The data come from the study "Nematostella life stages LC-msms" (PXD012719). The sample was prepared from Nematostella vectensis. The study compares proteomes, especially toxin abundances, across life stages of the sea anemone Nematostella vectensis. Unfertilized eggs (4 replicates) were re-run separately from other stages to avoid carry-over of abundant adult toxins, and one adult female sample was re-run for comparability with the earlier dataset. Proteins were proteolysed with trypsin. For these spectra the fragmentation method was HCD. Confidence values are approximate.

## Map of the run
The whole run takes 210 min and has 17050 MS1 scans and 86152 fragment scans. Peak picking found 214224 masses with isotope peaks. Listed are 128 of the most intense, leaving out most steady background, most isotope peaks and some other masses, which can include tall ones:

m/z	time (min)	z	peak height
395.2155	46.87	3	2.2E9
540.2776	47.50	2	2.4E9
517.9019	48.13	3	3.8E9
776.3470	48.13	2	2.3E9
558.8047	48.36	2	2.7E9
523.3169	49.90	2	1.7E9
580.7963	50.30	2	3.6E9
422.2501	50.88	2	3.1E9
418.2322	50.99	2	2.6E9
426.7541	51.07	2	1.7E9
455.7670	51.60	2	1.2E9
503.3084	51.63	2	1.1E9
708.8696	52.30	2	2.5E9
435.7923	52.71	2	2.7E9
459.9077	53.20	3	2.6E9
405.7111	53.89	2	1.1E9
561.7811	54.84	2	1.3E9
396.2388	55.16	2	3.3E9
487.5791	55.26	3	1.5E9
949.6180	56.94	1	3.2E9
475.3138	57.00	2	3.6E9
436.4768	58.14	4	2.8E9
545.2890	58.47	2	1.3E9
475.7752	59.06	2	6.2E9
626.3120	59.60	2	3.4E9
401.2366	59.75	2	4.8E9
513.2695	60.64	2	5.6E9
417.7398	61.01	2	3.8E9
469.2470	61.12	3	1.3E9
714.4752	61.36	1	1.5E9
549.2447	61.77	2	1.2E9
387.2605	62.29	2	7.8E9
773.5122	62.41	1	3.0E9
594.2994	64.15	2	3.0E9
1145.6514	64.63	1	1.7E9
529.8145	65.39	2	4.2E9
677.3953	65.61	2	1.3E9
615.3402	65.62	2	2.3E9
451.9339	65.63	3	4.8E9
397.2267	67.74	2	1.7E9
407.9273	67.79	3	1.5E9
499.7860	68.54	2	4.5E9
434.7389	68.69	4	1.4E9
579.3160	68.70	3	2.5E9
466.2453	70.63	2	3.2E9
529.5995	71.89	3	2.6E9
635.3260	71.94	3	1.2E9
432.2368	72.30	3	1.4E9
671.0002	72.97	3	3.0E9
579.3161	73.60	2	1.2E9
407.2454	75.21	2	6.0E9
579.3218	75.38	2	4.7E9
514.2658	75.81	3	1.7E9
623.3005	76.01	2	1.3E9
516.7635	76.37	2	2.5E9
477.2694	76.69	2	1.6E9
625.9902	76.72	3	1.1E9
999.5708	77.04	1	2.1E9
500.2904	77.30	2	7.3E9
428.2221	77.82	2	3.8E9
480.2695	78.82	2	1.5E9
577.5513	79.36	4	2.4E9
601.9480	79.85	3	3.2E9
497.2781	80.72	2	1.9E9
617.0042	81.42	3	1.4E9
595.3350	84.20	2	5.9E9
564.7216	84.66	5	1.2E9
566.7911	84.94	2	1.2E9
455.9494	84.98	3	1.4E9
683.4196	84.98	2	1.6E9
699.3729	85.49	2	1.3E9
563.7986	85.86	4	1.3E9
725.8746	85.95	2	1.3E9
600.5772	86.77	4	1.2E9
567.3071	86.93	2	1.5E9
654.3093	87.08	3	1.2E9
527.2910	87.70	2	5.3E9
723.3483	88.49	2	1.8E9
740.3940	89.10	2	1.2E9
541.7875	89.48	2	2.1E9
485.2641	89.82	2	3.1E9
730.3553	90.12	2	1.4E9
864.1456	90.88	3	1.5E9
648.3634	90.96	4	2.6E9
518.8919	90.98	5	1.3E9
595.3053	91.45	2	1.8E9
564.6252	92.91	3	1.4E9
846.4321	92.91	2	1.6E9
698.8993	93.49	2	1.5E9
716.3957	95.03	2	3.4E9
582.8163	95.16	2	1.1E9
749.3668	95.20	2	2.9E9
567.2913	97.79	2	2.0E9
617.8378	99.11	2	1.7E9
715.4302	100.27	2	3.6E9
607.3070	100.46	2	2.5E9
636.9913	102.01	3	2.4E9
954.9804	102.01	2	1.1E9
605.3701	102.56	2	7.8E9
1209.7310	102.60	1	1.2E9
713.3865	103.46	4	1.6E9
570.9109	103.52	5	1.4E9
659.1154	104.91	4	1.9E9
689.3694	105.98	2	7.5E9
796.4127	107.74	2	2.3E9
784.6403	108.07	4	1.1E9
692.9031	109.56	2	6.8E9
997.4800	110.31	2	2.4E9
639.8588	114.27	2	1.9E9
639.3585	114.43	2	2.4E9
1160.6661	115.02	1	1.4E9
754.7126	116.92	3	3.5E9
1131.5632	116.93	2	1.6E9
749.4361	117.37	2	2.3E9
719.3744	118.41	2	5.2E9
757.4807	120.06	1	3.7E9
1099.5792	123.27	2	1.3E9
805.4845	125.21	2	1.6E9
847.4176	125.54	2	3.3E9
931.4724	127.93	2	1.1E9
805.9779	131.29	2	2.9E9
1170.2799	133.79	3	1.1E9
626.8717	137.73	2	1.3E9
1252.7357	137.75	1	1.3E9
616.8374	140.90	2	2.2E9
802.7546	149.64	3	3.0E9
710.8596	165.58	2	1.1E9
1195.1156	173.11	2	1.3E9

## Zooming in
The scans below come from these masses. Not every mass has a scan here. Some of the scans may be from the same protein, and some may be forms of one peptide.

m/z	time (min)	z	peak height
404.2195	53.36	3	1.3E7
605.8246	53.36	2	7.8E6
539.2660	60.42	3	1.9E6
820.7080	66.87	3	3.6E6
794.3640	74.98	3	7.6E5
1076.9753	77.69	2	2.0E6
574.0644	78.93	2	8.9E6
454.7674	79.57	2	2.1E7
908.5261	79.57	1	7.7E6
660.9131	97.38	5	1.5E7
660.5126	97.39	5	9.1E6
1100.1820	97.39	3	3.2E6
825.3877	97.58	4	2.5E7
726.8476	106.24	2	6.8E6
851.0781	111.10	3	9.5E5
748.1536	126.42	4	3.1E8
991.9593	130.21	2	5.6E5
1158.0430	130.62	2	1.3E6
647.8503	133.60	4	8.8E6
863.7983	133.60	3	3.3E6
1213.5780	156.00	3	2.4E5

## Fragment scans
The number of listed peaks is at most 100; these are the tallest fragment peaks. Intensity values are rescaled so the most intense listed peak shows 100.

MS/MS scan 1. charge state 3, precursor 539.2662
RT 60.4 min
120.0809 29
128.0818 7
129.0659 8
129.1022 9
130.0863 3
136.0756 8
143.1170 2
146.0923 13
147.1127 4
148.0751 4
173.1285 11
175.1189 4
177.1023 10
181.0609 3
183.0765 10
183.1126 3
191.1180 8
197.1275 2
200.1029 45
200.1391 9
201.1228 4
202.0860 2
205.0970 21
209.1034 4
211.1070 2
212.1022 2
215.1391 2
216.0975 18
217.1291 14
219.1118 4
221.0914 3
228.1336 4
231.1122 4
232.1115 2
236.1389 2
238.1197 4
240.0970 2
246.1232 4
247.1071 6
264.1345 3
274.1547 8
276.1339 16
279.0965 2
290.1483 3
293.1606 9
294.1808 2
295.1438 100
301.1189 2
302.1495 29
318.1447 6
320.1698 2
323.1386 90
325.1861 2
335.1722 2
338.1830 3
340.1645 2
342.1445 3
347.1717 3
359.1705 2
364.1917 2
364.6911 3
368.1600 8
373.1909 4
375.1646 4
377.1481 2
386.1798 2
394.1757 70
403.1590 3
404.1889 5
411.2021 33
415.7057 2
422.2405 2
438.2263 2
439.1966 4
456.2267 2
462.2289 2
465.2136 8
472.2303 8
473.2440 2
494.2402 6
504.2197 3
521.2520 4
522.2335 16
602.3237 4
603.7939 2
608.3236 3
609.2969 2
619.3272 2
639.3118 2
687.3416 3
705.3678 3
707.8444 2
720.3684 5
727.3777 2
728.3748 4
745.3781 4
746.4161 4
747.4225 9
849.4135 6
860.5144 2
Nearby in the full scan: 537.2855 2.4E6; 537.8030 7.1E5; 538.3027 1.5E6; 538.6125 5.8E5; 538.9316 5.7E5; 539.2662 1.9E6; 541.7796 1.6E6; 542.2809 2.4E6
Hits:
* SLHASC(cam)TIHWQFK at M+1 - good, 90%
Source protein: Uncharacterized protein (NEMVEDRAFT_v1g238047, A7RG96)
Peak annotations: 147.1127 y1, 294.1808 y2, 422.2405 y3, 608.3236 y4, 745.3781 y5, 373.1909 y5²⁺, 603.7939 y9²⁺, 639.3118 y10²⁺, 707.8444 y11²⁺, 472.2303 y11³⁺, 201.1228 b2, 338.1830 b3, 129.1022 y1-H2O, 130.0863 y1-NH3, 183.1126 b2-H2O, 320.1698 b3-H2O, 173.1285 a2, 120.0809 imm(F)

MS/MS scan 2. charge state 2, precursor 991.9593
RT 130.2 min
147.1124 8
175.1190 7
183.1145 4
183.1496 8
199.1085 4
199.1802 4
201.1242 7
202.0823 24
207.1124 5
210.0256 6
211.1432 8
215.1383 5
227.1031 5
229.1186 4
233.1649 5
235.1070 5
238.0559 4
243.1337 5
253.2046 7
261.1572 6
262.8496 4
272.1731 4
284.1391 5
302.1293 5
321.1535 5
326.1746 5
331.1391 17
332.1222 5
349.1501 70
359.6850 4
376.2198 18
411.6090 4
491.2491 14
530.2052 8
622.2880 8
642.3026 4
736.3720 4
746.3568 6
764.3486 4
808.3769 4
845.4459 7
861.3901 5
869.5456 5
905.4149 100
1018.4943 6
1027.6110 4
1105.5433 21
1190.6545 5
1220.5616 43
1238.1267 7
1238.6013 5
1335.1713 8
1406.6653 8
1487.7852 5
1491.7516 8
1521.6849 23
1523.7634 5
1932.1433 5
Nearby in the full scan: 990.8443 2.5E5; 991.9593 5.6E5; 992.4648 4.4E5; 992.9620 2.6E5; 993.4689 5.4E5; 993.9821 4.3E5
Hits:
* NSFIDSVDSLPWMDGATK - firm, 99%
Source protein: Uncharacterized protein (NEMVEDRAFT_v1g116629, A7SFL4)
Peak annotations: 147.1124 y1, 376.2198 y4, 491.2491 y5, 622.2880 y6, 808.3769 y7, 905.4149 y8, 1018.4943 y9, 1105.5433 y10, 1220.5616 y11, 1406.6653 y13, 1521.6849 y14, 202.0823 b2, 349.1501 b3, 331.1391 b3-H2O, 332.1222 b3-NH3, 321.1535 a3, 183.1145 internal SL-H2O, 183.1496 internal LP-CO, 201.1242 internal SL, 207.1124 internal SF-CO, 211.1432 internal LP, 229.1186 internal ID, 235.1070 internal SF, 284.1391 internal PW, 530.2052 internal PWMD

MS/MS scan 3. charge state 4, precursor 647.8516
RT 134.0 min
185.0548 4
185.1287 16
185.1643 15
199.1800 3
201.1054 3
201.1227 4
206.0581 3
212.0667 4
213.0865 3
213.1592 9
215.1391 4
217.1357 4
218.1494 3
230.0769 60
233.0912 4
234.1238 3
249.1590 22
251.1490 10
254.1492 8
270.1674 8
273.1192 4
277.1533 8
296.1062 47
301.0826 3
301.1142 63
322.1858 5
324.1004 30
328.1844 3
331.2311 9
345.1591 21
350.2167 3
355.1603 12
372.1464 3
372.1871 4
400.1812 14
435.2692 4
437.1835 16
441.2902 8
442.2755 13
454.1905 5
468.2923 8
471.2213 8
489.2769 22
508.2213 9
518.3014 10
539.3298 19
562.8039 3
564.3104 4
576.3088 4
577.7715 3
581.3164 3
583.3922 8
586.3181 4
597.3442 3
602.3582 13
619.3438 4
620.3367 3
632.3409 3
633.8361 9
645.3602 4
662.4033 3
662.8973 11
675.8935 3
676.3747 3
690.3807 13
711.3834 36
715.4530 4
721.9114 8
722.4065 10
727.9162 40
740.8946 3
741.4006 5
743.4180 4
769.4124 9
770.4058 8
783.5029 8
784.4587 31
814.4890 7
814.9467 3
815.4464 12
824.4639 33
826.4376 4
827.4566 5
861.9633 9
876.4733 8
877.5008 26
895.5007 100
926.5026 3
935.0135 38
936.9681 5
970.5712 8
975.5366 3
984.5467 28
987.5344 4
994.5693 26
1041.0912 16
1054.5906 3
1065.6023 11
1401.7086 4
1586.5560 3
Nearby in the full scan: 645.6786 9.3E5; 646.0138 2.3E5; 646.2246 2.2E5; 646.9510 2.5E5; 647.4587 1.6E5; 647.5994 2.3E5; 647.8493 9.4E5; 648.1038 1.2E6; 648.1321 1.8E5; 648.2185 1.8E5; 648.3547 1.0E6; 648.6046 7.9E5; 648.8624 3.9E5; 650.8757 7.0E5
Hits:
* AIC(cam)YIVDWLMIRPTLFQHLAK - firm, 99%
Source protein: GP-PDE domain-containing protein (NEMVEDRAFT_v1g248432, A7T109)
Peak annotations: 218.1494 y2, 331.2311 y3, 468.2923 y4, 743.4180 y6, 662.4033 y11²⁺, 727.9162 y12²⁺, 784.4587 y13²⁺, 877.5008 y14²⁺, 935.0135 y15²⁺, 984.5467 y16²⁺, 1041.0912 y17²⁺, 185.1287 b2, 345.1591 b3, 508.2213 b4, 201.1227 y2-NH3, 597.3442 y10-NH3²⁺, 926.5026 y15-NH3²⁺, 975.5366 y16-H2O²⁺, 322.1858 internal HLA, 328.1844 internal IVD, 437.1835 internal IC(cam)Y

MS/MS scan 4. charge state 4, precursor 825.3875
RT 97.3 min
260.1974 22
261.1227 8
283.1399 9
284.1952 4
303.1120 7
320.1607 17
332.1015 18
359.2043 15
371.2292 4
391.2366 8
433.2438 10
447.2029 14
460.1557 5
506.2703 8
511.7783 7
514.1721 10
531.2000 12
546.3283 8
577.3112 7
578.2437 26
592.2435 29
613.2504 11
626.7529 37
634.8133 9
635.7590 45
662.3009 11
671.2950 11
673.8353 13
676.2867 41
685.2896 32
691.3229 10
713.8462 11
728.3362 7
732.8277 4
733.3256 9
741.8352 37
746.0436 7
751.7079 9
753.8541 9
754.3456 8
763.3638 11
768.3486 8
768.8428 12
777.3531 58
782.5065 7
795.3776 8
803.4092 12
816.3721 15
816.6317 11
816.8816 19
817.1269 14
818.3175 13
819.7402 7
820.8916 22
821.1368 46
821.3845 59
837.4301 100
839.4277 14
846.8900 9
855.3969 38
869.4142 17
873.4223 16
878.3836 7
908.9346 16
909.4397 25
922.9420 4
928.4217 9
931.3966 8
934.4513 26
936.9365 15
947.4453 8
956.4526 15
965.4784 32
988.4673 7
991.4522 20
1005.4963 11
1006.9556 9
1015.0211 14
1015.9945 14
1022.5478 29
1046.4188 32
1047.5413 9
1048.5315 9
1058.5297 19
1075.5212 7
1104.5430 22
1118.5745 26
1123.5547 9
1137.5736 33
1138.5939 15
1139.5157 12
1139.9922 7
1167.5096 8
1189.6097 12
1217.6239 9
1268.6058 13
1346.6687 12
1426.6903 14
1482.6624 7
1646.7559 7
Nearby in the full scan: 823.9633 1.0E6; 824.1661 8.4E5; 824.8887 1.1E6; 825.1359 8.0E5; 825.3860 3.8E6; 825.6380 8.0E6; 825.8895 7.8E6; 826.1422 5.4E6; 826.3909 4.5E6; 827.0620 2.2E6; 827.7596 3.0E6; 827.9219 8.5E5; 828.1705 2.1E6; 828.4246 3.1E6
Hits:
* C(cam)GNKNEDLDHSVLAVGYGTMDGKPYWMIK - firm, 99%
Source protein: Counting factor associated protein D (NEMVEDRAFT_v1g185623, A7S4P4)
Peak annotations: 260.1974 y2, 391.2366 y3, 577.3112 y4, 837.4301 y6, 1022.5478 y8, 511.7783 y8²⁺, 1137.5736 y9, 1268.6058 y10, 634.8133 y10²⁺, 1426.6903 y12, 713.8462 y12²⁺, 795.3776 y13²⁺, 1646.7559 y14, 873.4223 y15²⁺, 908.9346 y16²⁺, 965.4784 y17²⁺, 1015.0211 y18²⁺, 1058.5297 y19²⁺, 751.7079 y20³⁺, 332.1015 b3, 818.3175 b7, 931.3966 b8, 1046.4188 b9, 592.2435 b10²⁺, 635.7590 b11²⁺, 685.2896 b12²⁺, 1482.6624 b13, 741.8352 b13²⁺, 777.3531 b14²⁺, 855.3969 b16²⁺, 936.9365 b17²⁺, 1167.5096 b22²⁺, 626.7529 b11-H2O²⁺, 676.2867 b12-H2O²⁺, 732.8277 b13-H2O²⁺, 733.3256 b13-NH3²⁺, 768.3486 b14-H2O²⁺, 768.8428 b14-NH3²⁺, 846.8900 b16-NH3²⁺, 928.4217 b17-NH3²⁺, 1006.9556 b19-H2O²⁺, 820.8916 p-H2O⁴⁺, 821.1368 p-NH3⁴⁺, 261.1227 internal PY, 284.1952 internal VLA, 320.1607 internal VGY, 371.2292 internal SVLA, 447.2029 internal PYW, 578.2437 internal PYWM, 691.3229 internal PYWMI, 821.3845 p-NH3⁴⁺ iso1, 909.4397 y16²⁺ iso1

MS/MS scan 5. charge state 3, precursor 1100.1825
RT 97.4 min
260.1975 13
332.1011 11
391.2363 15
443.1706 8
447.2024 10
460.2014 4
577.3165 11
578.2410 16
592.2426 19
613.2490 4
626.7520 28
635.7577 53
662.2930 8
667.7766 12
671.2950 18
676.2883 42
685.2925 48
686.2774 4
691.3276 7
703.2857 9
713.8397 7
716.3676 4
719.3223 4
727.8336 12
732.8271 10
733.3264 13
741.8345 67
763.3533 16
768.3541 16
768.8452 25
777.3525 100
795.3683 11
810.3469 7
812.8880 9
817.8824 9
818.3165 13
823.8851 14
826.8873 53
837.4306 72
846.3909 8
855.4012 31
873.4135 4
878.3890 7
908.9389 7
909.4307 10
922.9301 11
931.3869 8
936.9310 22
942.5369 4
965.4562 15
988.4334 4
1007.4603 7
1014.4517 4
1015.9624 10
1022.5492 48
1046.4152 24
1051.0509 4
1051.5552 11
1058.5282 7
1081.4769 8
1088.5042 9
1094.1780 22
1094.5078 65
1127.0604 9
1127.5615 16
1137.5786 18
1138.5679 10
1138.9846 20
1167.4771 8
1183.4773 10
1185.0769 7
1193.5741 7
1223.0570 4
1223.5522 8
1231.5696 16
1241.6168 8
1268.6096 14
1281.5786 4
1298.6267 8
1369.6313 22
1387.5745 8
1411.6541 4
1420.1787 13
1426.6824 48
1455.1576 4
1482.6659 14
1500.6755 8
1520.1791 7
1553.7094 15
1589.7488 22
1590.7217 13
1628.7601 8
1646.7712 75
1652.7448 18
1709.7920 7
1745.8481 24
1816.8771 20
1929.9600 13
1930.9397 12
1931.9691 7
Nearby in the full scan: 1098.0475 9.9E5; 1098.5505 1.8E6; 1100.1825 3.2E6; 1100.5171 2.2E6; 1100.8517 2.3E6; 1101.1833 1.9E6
Same neutral mass as scan 4, in a different charge state and at about the same time. Recurring here: that scan's y10, y12, y12²⁺, y13²⁺, y14, y15²⁺, y16²⁺ and y19²⁺.
Hits:
* C(cam)GNKNEDLDHSVLAVGYGTMDGKPYWMIK - firm, 99%
Source protein: Counting factor associated protein D (NEMVEDRAFT_v1g185623, A7S4P4)
Peak annotations: 260.1975 y2, 391.2363 y3, 577.3165 y4, 837.4306 y6, 1022.5492 y8, 1137.5786 y9, 1268.6096 y10, 1426.6824 y12, 713.8397 y12²⁺, 1589.7488 y13, 795.3683 y13²⁺, 1646.7712 y14, 823.8851 y14²⁺, 1745.8481 y15, 873.4135 y15²⁺, 1816.8771 y16, 908.9389 y16²⁺, 1929.9600 y17, 1058.5282 y19²⁺, 1127.0604 y20²⁺, 1298.6267 y23²⁺, 1420.1787 y25²⁺, 332.1011 b3, 460.2014 b4, 703.2857 b6, 818.3165 b7, 931.3869 b8, 1046.4152 b9, 1183.4773 b10, 592.2426 b10²⁺, 635.7577 b11²⁺, 685.2925 b12²⁺, 1482.6659 b13, 741.8345 b13²⁺, 1553.7094 b14, 777.3525 b14²⁺, 1652.7448 b15, 826.8873 b15²⁺, 1709.7920 b16, 855.4012 b16²⁺, 936.9310 b17²⁺, 965.4562 b18²⁺, 1015.9624 b19²⁺, 1081.4769 b20²⁺, 1138.9846 b21²⁺, 1231.5696 b23²⁺, 1520.1791 b27²⁺, 1628.7601 y14-H2O, 1411.6541 y25-NH3²⁺, 443.1706 b4-NH3, 626.7520 b11-H2O²⁺, 676.2883 b12-H2O²⁺, 732.8271 b13-H2O²⁺, 733.3264 b13-NH3²⁺, 768.3541 b14-H2O²⁺, 768.8452 b14-NH3²⁺, 817.8824 b15-H2O²⁺, 846.3909 b16-H2O²⁺, 1007.4603 b19-NH3²⁺, 1223.0570 b23-NH3²⁺, 1094.1780 p-H2O³⁺, 1094.5078 p-NH3³⁺, 447.2024 internal PYW, 578.2410 internal PYWM, 691.3276 internal PYWMI, 1127.5615 y20²⁺ iso1, 1223.5522 b23-NH3²⁺ iso1

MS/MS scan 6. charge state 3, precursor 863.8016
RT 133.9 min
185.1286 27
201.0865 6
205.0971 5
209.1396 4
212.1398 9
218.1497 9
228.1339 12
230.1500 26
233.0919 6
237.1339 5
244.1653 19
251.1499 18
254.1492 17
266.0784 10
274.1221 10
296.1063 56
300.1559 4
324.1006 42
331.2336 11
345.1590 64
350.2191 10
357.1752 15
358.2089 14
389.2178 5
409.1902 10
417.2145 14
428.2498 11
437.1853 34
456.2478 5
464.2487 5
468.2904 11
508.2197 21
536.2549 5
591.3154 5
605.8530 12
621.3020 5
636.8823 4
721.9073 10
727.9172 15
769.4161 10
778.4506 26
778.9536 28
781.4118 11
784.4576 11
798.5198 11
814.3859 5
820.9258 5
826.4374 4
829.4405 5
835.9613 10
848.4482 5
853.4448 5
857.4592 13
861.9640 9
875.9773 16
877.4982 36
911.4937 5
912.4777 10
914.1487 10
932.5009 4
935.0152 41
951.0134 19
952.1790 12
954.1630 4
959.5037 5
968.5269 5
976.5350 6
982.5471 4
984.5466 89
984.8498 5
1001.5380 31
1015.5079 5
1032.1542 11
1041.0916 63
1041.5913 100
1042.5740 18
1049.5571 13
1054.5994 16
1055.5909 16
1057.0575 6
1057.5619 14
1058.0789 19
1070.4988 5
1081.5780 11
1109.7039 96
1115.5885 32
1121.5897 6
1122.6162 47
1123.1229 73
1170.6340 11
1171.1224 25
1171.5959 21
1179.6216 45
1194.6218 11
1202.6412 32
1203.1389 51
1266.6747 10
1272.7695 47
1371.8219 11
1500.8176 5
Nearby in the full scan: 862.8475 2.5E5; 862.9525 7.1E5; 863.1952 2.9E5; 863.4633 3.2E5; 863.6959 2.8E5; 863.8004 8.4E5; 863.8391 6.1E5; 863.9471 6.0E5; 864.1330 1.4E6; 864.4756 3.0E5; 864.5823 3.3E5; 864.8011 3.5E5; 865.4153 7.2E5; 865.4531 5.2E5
Hits:
* AIC(cam)YIVDWLMIRPTLFQHLAK at M+1 - firm, 99%
Source protein: GP-PDE domain-containing protein (NEMVEDRAFT_v1g248432, A7T109)
Peak annotations: 218.1497 y2, 331.2336 y3, 468.2904 y4, 1054.5994 y9, 605.8530 y10²⁺, 727.9172 y12²⁺, 784.4576 y13²⁺, 877.4982 y14²⁺, 935.0152 y15²⁺, 984.5466 y16²⁺, 1041.0916 y17²⁺, 1122.6162 y18²⁺, 1202.6412 y19²⁺, 185.1286 b2, 345.1590 b3, 508.2197 b4, 621.3020 b5, 857.4592 p-H2O³⁺, 389.2178 internal LFQ, 437.1853 internal IC(cam)Y, 536.2549 internal C(cam)YIV, 1041.5913 y17²⁺ iso1, 1123.1229 y18²⁺ iso1, 1203.1389 y19²⁺ iso1

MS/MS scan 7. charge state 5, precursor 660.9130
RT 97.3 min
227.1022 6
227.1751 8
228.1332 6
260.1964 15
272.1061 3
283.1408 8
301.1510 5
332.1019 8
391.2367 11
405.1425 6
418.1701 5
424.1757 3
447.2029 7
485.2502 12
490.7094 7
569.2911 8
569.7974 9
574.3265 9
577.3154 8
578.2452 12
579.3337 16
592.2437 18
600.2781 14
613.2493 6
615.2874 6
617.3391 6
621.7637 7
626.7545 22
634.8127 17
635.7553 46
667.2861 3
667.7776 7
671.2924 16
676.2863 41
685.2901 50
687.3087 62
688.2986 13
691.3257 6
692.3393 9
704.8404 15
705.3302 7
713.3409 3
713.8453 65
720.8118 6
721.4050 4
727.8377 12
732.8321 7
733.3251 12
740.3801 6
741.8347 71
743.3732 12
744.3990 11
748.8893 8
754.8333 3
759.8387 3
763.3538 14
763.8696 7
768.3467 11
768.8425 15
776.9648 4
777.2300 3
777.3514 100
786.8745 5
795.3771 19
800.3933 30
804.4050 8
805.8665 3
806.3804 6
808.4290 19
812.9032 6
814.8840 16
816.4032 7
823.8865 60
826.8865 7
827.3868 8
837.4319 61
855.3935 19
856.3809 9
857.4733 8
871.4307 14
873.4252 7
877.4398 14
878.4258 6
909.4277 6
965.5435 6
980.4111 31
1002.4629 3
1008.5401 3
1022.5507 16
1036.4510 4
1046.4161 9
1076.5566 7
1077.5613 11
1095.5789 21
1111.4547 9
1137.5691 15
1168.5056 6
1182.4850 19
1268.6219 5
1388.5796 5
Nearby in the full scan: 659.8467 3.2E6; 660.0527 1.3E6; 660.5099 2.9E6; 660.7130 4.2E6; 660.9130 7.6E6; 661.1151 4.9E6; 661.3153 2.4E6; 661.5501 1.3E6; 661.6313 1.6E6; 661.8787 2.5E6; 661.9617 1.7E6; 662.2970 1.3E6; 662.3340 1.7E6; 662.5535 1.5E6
Hits:
* C(cam)GNKNEDLDHSVLAVGYGTMDGKPYWMIK at M+2 - firm, 99%
Source protein: Counting factor associated protein D (NEMVEDRAFT_v1g185623, A7S4P4)
Peak annotations: 260.1964 y2, 391.2367 y3, 577.3154 y4, 740.3801 y5, 837.4319 y6, 1022.5507 y8, 1137.5691 y9, 569.2911 y9²⁺, 1268.6219 y10, 634.8127 y10²⁺, 713.8453 y12²⁺, 795.3771 y13²⁺, 823.8865 y14²⁺, 873.4252 y15²⁺, 332.1019 b3, 1046.4161 b9, 592.2437 b10²⁺, 635.7553 b11²⁺, 424.1757 b11³⁺, 685.2901 b12²⁺, 741.8347 b13²⁺, 777.3514 b14²⁺, 826.8865 b15²⁺, 855.3935 b16²⁺, 704.8404 y12-H2O²⁺, 705.3302 y12-NH3²⁺, 814.8840 y14-H2O²⁺, 626.7545 b11-H2O²⁺, 676.2863 b12-H2O²⁺, 732.8321 b13-H2O²⁺, 733.3251 b13-NH3²⁺, 768.3467 b14-H2O²⁺, 768.8425 b14-NH3²⁺, 228.1332 internal AVG, 301.1510 internal DGK, 405.1425 internal GTMD, 447.2029 internal PYW, 578.2452 internal PYWM, 691.3257 internal PYWMI, 569.7974 y9²⁺ iso1, 827.3868 b15²⁺ iso1

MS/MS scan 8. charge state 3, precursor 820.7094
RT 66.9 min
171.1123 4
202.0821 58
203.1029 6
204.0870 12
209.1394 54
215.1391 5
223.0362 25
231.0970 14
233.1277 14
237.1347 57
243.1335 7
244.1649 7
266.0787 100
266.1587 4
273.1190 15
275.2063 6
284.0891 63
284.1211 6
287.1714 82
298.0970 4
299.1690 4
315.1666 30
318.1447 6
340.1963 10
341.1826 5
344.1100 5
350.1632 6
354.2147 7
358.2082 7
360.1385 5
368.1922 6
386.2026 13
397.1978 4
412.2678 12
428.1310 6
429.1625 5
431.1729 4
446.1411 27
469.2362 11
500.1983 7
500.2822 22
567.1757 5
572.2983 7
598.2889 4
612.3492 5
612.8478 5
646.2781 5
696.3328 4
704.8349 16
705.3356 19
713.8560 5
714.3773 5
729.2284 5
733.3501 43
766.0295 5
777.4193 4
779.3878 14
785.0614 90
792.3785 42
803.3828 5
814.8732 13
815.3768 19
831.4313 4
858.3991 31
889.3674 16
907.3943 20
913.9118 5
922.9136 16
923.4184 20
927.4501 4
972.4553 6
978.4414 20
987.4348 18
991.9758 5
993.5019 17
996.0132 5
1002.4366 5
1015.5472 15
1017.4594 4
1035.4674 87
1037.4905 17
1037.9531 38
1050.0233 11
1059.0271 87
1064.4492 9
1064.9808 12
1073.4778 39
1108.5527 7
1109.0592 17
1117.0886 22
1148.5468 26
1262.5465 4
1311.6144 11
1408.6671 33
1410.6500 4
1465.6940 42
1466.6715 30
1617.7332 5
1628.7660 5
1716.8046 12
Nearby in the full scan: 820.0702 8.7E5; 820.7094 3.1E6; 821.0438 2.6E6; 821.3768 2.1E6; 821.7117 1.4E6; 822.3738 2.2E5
Hits:
* SGGIATEESYGPYLGADGYC(cam)HKK - firm, 99%
Source protein: Counting factor associated protein D (NEMVEDRAFT_v1g185623, A7S4P4)
Peak annotations: 275.2063 y2, 412.2678 y3, 572.2983 y4, 792.3785 y6, 907.3943 y7, 978.4414 y8, 1035.4674 y9, 1148.5468 y10, 1311.6144 y11, 1408.6671 y12, 704.8349 y12²⁺, 1465.6940 y13, 733.3501 y13²⁺, 1628.7660 y14, 814.8732 y14²⁺, 858.3991 y15²⁺, 922.9136 y16²⁺, 987.4348 y17²⁺, 1037.9531 y18²⁺, 1073.4778 y19²⁺, 202.0821 b3, 315.1666 b4, 386.2026 b5, 1017.4594 y9-H2O, 696.3328 y12-NH3²⁺, 913.9118 y16-H2O²⁺, 1064.9808 y19-NH3²⁺, 368.1922 b5-H2O, 469.2362 b6-H2O, 598.2889 b7-H2O, 287.1714 a4, 358.2082 a5, 299.1690 internal GGIA, 318.1447 internal YGP, 360.1385 internal TEE, 431.1729 internal ATEE, 705.3356 y12²⁺ iso1, 815.3768 y14²⁺ iso1, 923.4184 y16²⁺ iso1

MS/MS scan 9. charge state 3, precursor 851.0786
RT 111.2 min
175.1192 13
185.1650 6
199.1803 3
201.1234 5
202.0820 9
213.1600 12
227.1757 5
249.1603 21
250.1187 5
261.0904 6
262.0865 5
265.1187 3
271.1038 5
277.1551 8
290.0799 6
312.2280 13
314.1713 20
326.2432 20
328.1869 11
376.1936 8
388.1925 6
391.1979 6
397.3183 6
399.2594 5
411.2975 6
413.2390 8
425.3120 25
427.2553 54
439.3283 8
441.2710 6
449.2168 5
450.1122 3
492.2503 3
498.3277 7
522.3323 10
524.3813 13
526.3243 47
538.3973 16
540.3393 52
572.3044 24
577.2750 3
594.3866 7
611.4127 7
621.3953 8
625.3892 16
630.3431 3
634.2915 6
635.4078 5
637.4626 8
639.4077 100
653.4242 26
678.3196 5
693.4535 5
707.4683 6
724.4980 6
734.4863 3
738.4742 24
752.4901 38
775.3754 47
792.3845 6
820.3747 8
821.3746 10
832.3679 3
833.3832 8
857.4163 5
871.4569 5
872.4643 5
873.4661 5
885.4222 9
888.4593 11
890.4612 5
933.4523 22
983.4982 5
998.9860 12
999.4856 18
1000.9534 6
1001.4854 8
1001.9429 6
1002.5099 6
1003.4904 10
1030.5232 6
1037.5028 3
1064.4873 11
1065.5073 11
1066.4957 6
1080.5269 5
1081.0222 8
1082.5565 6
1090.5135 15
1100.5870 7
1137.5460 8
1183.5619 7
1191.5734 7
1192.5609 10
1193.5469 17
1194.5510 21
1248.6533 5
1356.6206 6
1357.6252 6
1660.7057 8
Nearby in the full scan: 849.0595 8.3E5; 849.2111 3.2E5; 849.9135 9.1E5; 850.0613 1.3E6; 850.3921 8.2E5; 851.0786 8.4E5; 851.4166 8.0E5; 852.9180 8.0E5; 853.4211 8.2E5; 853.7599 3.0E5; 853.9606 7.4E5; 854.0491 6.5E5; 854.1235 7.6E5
Hits:
* YLNYGGLGMVIGHEITHGFDGSGR at M+1 - fair, 75%
Source protein: Uncharacterized protein (NEMVEDRAFT_v1g116629, A7SFL4), if the peptide is right
Peak annotations: 175.1192 y1, 376.1936 y4, 832.3679 y8, 885.4222 y17²⁺, 998.9860 y20²⁺, 1080.5269 y21²⁺, 1137.5460 y22²⁺, 277.1551 b2, 391.1979 b3, 933.4523 y18-NH3²⁺, 821.3746 b8-NH3, 249.1603 a2, 999.4856 y20²⁺ iso1, 1081.0222 y21²⁺ iso1

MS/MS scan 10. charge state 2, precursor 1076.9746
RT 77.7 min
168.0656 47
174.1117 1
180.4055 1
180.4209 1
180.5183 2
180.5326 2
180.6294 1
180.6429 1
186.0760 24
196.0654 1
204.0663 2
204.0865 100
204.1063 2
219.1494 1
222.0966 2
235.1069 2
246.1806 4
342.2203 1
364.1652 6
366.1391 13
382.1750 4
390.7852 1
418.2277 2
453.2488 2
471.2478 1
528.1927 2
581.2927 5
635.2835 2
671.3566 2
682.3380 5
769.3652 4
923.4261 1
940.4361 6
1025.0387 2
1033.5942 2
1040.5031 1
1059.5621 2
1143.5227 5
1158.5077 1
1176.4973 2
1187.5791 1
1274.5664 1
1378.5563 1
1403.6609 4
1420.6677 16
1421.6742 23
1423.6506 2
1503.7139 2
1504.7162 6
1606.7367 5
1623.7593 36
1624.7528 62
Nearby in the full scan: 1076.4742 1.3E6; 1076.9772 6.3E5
Hits:
* FSFVGN(HexNAc2Hex2)STYGDVK at M+2 - good, 90%
Source protein: Counting factor associated protein D (NEMVEDRAFT_v1g185623, A7S4P4)
Peak annotations: 246.1806 y2, 418.2277 y4, 581.2927 y5, 682.3380 y6, 769.3652 y7, 940.4361 y9, 235.1069 b2, 382.1750 b3, 1274.5664 b12, 364.1652 b3-H2O, 635.2835 b6-NH3, 168.0656 HexNAc-2H2O, 186.0760 HexNAc-H2O, 204.0865 HexNAc, 366.1391 HexHexNAc, 528.1927 Hex2HexNAc, 1420.6677 Y0, 1623.7593 Y1, 1421.6742 Y0 iso1, 1624.7528 Y1 iso1

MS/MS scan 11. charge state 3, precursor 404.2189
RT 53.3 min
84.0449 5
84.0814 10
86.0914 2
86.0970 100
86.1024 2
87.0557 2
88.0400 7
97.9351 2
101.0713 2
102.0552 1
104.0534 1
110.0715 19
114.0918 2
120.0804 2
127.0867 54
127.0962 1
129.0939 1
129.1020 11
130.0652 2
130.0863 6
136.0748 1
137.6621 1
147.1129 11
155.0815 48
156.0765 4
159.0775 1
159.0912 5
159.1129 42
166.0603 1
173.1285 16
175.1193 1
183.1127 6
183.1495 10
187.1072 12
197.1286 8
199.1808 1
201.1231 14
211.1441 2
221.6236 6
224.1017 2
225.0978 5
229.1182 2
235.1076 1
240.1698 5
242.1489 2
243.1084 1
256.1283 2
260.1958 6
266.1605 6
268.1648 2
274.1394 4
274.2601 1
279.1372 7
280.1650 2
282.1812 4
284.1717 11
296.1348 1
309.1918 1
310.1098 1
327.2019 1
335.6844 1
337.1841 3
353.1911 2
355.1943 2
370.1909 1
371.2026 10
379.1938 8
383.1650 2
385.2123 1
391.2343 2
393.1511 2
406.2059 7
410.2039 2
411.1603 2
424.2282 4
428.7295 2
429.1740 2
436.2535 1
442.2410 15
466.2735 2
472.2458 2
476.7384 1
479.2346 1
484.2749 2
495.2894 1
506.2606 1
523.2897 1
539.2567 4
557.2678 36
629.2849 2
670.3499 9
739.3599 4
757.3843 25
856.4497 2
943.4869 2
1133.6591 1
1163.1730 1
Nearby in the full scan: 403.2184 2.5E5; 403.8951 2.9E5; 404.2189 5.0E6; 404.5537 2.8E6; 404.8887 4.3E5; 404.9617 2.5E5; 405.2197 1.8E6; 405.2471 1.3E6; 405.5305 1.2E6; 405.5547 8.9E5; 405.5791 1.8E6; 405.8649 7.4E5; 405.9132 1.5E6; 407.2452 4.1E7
Hits:
* GPISVSIDASHK - firm, 99%
Source protein: Counting factor associated protein D (NEMVEDRAFT_v1g185623, A7S4P4)
Peak annotations: 147.1129 y1, 284.1717 y2, 371.2026 y3, 442.2410 y4, 221.6236 y4²⁺, 557.2678 y5, 279.1372 y5²⁺, 670.3499 y6, 757.3843 y7, 379.1938 y7²⁺, 856.4497 y8, 428.7295 y8²⁺, 943.4869 y9, 472.2458 y9²⁺, 385.2123 y11³⁺, 155.0815 b2, 268.1648 b3, 355.1943 b4, 129.1020 y1-H2O, 130.0863 y1-NH3, 266.1605 y2-H2O, 353.1911 y3-H2O, 424.2282 y4-H2O, 539.2567 y5-H2O, 370.1909 y7-H2O²⁺, 337.1841 b4-H2O, 436.2535 b5-H2O, 523.2897 b6-H2O, 127.0867 a2, 240.1698 a3, 327.2019 a4, 159.0775 internal AS, 159.1129 internal SV-CO, 173.1285 internal IS-CO, 183.1127 internal IS-H2O, 183.1495 internal PI-CO, 187.1072 internal SV, 201.1231 internal IS, 211.1441 internal PI, 225.0978 internal SH, 229.1182 internal ID, 256.1283 internal SVS-H2O, 274.1394 internal SVS, 296.1348 internal ASH, 411.1603 internal DASH, 484.2749 internal PISVS, 84.0814 imm(K-NH3), 86.0970 imm(L/I), 88.0400 imm(D), 110.0715 imm(H)

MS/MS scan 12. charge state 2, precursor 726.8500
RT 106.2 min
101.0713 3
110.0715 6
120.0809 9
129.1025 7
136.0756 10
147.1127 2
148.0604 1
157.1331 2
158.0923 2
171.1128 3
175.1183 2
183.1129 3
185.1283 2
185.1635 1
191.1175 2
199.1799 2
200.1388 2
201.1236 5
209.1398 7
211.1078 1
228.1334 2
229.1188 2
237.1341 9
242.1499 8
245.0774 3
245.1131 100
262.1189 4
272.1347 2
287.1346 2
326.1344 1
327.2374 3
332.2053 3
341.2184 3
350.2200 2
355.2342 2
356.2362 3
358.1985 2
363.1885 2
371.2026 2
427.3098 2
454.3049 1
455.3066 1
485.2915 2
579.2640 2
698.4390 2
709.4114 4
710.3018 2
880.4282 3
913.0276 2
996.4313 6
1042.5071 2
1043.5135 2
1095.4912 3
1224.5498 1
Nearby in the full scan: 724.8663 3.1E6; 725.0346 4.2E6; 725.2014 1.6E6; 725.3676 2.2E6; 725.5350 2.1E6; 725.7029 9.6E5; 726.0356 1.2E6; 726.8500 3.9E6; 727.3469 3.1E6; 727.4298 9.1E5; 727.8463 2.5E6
Hits: no peptide assigned

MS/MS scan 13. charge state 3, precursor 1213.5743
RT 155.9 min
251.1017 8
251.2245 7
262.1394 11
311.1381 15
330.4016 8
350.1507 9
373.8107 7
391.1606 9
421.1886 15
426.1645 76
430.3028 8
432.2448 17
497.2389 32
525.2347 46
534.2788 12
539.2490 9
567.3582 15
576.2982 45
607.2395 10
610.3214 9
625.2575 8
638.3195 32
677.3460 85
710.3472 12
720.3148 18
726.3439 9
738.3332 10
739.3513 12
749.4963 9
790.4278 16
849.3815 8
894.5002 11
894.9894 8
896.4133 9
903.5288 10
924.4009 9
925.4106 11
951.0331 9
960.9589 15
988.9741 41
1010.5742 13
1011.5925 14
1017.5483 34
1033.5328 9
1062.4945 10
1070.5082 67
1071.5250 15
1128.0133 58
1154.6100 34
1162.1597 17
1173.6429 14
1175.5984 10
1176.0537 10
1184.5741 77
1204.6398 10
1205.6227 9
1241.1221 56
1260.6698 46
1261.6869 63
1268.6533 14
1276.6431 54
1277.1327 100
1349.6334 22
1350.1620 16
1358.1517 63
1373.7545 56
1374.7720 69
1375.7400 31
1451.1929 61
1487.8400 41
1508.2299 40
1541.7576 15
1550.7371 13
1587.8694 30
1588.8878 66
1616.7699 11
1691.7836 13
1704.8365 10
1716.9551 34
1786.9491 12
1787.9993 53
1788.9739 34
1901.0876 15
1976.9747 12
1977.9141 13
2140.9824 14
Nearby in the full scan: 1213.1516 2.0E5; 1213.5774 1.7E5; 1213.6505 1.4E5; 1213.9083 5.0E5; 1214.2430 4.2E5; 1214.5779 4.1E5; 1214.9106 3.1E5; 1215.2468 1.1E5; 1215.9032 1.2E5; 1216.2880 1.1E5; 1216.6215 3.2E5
Hits:
* GYSTSELWYAILDYGTNYC(cam)NLHNLITGSGLDK - firm, 99%
Source protein: Uncharacterized protein (NEMVEDRAFT_v1g238047, A7RG96)
Peak annotations: 262.1394 y2, 432.2448 y4, 576.2982 y6, 677.3460 y7, 790.4278 y8, 903.5288 y9, 1017.5483 y10, 1154.6100 y11, 1541.7576 y14, 1704.8365 y15, 1976.9747 y18, 988.9741 y18²⁺, 1070.5082 y19²⁺, 1128.0133 y20²⁺, 1184.5741 y21²⁺, 1241.1221 y22²⁺, 1276.6431 y23²⁺, 1358.1517 y24²⁺, 1451.1929 y25²⁺, 625.2575 b6, 738.3332 b7, 924.4009 b8, 1176.0537 y21-NH3²⁺, 1349.6334 y24-NH3²⁺, 391.1606 b4-H2O, 607.2395 b6-H2O, 720.3148 b7-H2O, 896.4133 a8, 421.1886 internal WYA

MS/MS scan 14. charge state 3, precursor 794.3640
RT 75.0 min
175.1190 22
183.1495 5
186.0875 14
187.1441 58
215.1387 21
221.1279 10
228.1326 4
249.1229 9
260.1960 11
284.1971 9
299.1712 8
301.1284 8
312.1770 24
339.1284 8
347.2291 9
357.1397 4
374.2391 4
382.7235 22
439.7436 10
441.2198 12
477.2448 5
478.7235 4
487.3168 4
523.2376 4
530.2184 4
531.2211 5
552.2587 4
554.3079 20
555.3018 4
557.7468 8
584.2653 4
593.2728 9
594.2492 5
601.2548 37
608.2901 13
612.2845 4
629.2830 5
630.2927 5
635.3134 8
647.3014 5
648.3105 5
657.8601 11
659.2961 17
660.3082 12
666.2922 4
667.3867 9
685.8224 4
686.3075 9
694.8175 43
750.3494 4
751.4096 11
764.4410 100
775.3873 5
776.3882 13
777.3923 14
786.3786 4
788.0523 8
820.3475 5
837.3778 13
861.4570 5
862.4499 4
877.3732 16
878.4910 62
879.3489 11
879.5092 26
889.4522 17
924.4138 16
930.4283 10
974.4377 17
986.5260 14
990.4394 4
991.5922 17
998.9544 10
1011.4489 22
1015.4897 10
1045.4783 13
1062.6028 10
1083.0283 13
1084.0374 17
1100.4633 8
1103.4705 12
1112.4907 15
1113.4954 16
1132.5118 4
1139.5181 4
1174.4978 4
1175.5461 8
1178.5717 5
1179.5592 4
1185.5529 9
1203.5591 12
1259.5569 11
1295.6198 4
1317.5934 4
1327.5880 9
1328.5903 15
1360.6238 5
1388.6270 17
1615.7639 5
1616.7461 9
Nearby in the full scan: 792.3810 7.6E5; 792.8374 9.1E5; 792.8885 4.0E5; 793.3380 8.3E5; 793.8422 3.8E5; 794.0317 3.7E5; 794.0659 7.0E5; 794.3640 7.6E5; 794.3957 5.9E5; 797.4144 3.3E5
Hits:
* HYKDDLTFTFTSSSDSAC(cam)AVK at M+1 - good, 90%
Source protein: Uncharacterized protein (NEMVEDRAFT_v1g238047, A7RG96)
Peak annotations: 477.2448 y4, 635.3134 y6, 750.3494 y7, 837.3778 y8, 924.4138 y9, 1011.4489 y10, 1112.4907 y11, 1259.5569 y12, 630.2927 y12²⁺, 1360.6238 y13, 301.1284 b2, 820.3475 y8-NH3, 1113.4954 y20-NH3²⁺, 552.2587 b9-H2O²⁺

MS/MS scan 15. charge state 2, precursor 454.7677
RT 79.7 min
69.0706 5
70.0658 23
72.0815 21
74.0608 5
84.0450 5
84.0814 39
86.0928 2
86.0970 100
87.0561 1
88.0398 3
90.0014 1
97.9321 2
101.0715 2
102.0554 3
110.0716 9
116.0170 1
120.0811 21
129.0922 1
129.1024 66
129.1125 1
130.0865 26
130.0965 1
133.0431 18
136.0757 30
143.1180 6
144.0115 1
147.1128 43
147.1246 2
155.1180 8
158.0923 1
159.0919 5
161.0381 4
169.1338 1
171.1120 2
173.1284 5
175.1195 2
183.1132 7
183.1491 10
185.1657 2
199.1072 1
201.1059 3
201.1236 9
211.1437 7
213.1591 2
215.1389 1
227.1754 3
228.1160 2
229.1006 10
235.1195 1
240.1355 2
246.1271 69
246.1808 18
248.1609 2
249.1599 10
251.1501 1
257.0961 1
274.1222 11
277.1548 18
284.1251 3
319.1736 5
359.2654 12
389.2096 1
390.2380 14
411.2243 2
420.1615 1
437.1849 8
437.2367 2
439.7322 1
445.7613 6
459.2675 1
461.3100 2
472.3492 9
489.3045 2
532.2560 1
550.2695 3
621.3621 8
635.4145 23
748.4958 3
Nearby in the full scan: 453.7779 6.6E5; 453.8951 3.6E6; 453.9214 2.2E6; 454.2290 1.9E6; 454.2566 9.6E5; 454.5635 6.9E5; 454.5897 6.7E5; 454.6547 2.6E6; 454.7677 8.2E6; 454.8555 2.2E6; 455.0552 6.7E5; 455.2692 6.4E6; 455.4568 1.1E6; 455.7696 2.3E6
Hits:
* C(cam)LYILVK - firm, 99%
Source protein: Uncharacterized protein (NEMVEDRAFT_v1g238047, A7RG96)
Peak annotations: 147.1128 y1, 246.1808 y2, 359.2654 y3, 472.3492 y4, 635.4145 y5, 748.4958 y6, 274.1222 b2, 437.1849 b3, 550.2695 b4, 129.1024 y1-H2O, 130.0865 y1-NH3, 532.2560 b4-H2O, 133.0431 a1, 246.1271 a2, 445.7613 p-H2O²⁺, 185.1657 internal LV-CO, 213.1591 internal LV, 227.1754 internal IL, 249.1599 internal LY-CO, 277.1548 internal LY, 390.2380 internal LYI, 489.3045 internal YILV, 72.0815 imm(V), 84.0814 imm(K-NH3), 86.0970 imm(L/I), 136.0757 imm(Y)

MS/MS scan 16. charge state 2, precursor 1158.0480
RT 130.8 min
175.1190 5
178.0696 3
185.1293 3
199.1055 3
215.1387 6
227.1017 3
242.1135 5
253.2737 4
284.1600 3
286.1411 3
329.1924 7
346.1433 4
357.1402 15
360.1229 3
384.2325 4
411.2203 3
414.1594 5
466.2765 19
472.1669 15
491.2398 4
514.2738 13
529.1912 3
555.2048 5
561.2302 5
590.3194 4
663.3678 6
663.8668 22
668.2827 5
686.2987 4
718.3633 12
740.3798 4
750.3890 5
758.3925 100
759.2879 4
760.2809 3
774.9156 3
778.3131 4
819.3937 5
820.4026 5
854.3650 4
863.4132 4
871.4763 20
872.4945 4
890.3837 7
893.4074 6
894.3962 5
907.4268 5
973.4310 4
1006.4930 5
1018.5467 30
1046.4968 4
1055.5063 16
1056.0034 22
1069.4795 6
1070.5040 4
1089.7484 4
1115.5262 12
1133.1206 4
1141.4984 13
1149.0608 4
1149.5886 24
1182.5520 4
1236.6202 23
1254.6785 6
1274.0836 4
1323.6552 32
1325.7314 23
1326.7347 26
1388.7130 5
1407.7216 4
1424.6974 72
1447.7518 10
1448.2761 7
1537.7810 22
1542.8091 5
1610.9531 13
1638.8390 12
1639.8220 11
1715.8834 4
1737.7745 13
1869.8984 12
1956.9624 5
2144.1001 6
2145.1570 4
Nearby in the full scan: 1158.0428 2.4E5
Hits:
* FGPGSDDTITSSMFLPFANGPR at M+1 - firm, 99%
Source protein: Cholesterol 24-hydroxylase (NEMVEDRAFT_v1g101105, A7S1P0)
Peak annotations: 175.1190 y1, 329.1924 y3, 514.2738 y5, 758.3925 y7, 871.4763 y8, 1018.5467 y9, 1149.5886 y10, 1236.6202 y11, 1323.6552 y12, 1424.6974 y13, 1537.7810 y14, 1638.8390 y15, 1055.5063 y20²⁺, 561.2302 b6, 890.3837 b9, 1046.4968 y20-H2O²⁺, 759.2879 b8-H2O, 973.4310 b10-H2O, 215.1387 internal TI, 242.1135 internal PGS, 357.1402 internal PGSD, 472.1669 internal PGSDD, 1056.0034 y20²⁺ iso1

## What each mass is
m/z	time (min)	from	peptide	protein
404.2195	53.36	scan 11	GPISVSIDASHK	Counting factor associated protein D (A7S4P4)
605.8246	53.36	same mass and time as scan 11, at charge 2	GPISVSIDASHK	Counting factor associated protein D (A7S4P4)
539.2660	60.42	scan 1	SLHASC(cam)TIHWQFK at M+1	Uncharacterized protein (A7RG96)
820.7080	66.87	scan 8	SGGIATEESYGPYLGADGYC(cam)HKK	Counting factor associated protein D (A7S4P4)
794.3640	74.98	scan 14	HYKDDLTFTFTSSSDSAC(cam)AVK at M+1	Uncharacterized protein (A7RG96)
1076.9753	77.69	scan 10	FSFVGN(HexNAc2Hex2)STYGDVK at M+2	Counting factor associated protein D (A7S4P4)
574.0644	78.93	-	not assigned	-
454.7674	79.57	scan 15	C(cam)LYILVK	Uncharacterized protein (A7RG96)
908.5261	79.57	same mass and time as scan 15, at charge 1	C(cam)LYILVK	Uncharacterized protein (A7RG96)
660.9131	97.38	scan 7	C(cam)GNKNEDLDHSVLAVGYGTMDGKPYWMIK at M+2	Counting factor associated protein D (A7S4P4)
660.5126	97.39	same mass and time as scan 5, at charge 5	C(cam)GNKNEDLDHSVLAVGYGTMDGKPYWMIK	Counting factor associated protein D (A7S4P4)
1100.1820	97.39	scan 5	C(cam)GNKNEDLDHSVLAVGYGTMDGKPYWMIK	Counting factor associated protein D (A7S4P4)
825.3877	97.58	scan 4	C(cam)GNKNEDLDHSVLAVGYGTMDGKPYWMIK	Counting factor associated protein D (A7S4P4)
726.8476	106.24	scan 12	not assigned	-
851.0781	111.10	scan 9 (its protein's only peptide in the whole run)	YLNYGGLGMVIGHEITHGFDGSGR at M+1 (uncertain)	Uncharacterized protein (A7SFL4), if the peptide is right (rests on one peptide)
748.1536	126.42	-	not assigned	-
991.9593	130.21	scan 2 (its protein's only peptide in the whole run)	NSFIDSVDSLPWMDGATK	Uncharacterized protein (A7SFL4) (rests on one peptide)
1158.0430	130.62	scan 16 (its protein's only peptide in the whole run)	FGPGSDDTITSSMFLPFANGPR at M+1	Cholesterol 24-hydroxylase (A7S1P0) (rests on one peptide)
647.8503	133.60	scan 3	AIC(cam)YIVDWLMIRPTLFQHLAK	GP-PDE domain-containing protein (A7T109)
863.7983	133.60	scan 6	AIC(cam)YIVDWLMIRPTLFQHLAK at M+1	GP-PDE domain-containing protein (A7T109)
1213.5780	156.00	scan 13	GYSTSELWYAILDYGTNYC(cam)NLHNLITGSGLDK	Uncharacterized protein (A7RG96)

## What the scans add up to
- Scans 1, 13, 14 and 15: 4 peptides of Uncharacterized protein (NEMVEDRAFT_v1g238047, A7RG96). These scans cover residues 89-101, 131-137 and 153-205 of its 229 residues.
- Scans 4, 5, 7, 8, 10 and 11: 4 peptides of Counting factor associated protein D (NEMVEDRAFT_v1g185623, A7S4P4). These scans cover residues 125-137, 408-430, 460-471 and 486-514 of its 548 residues.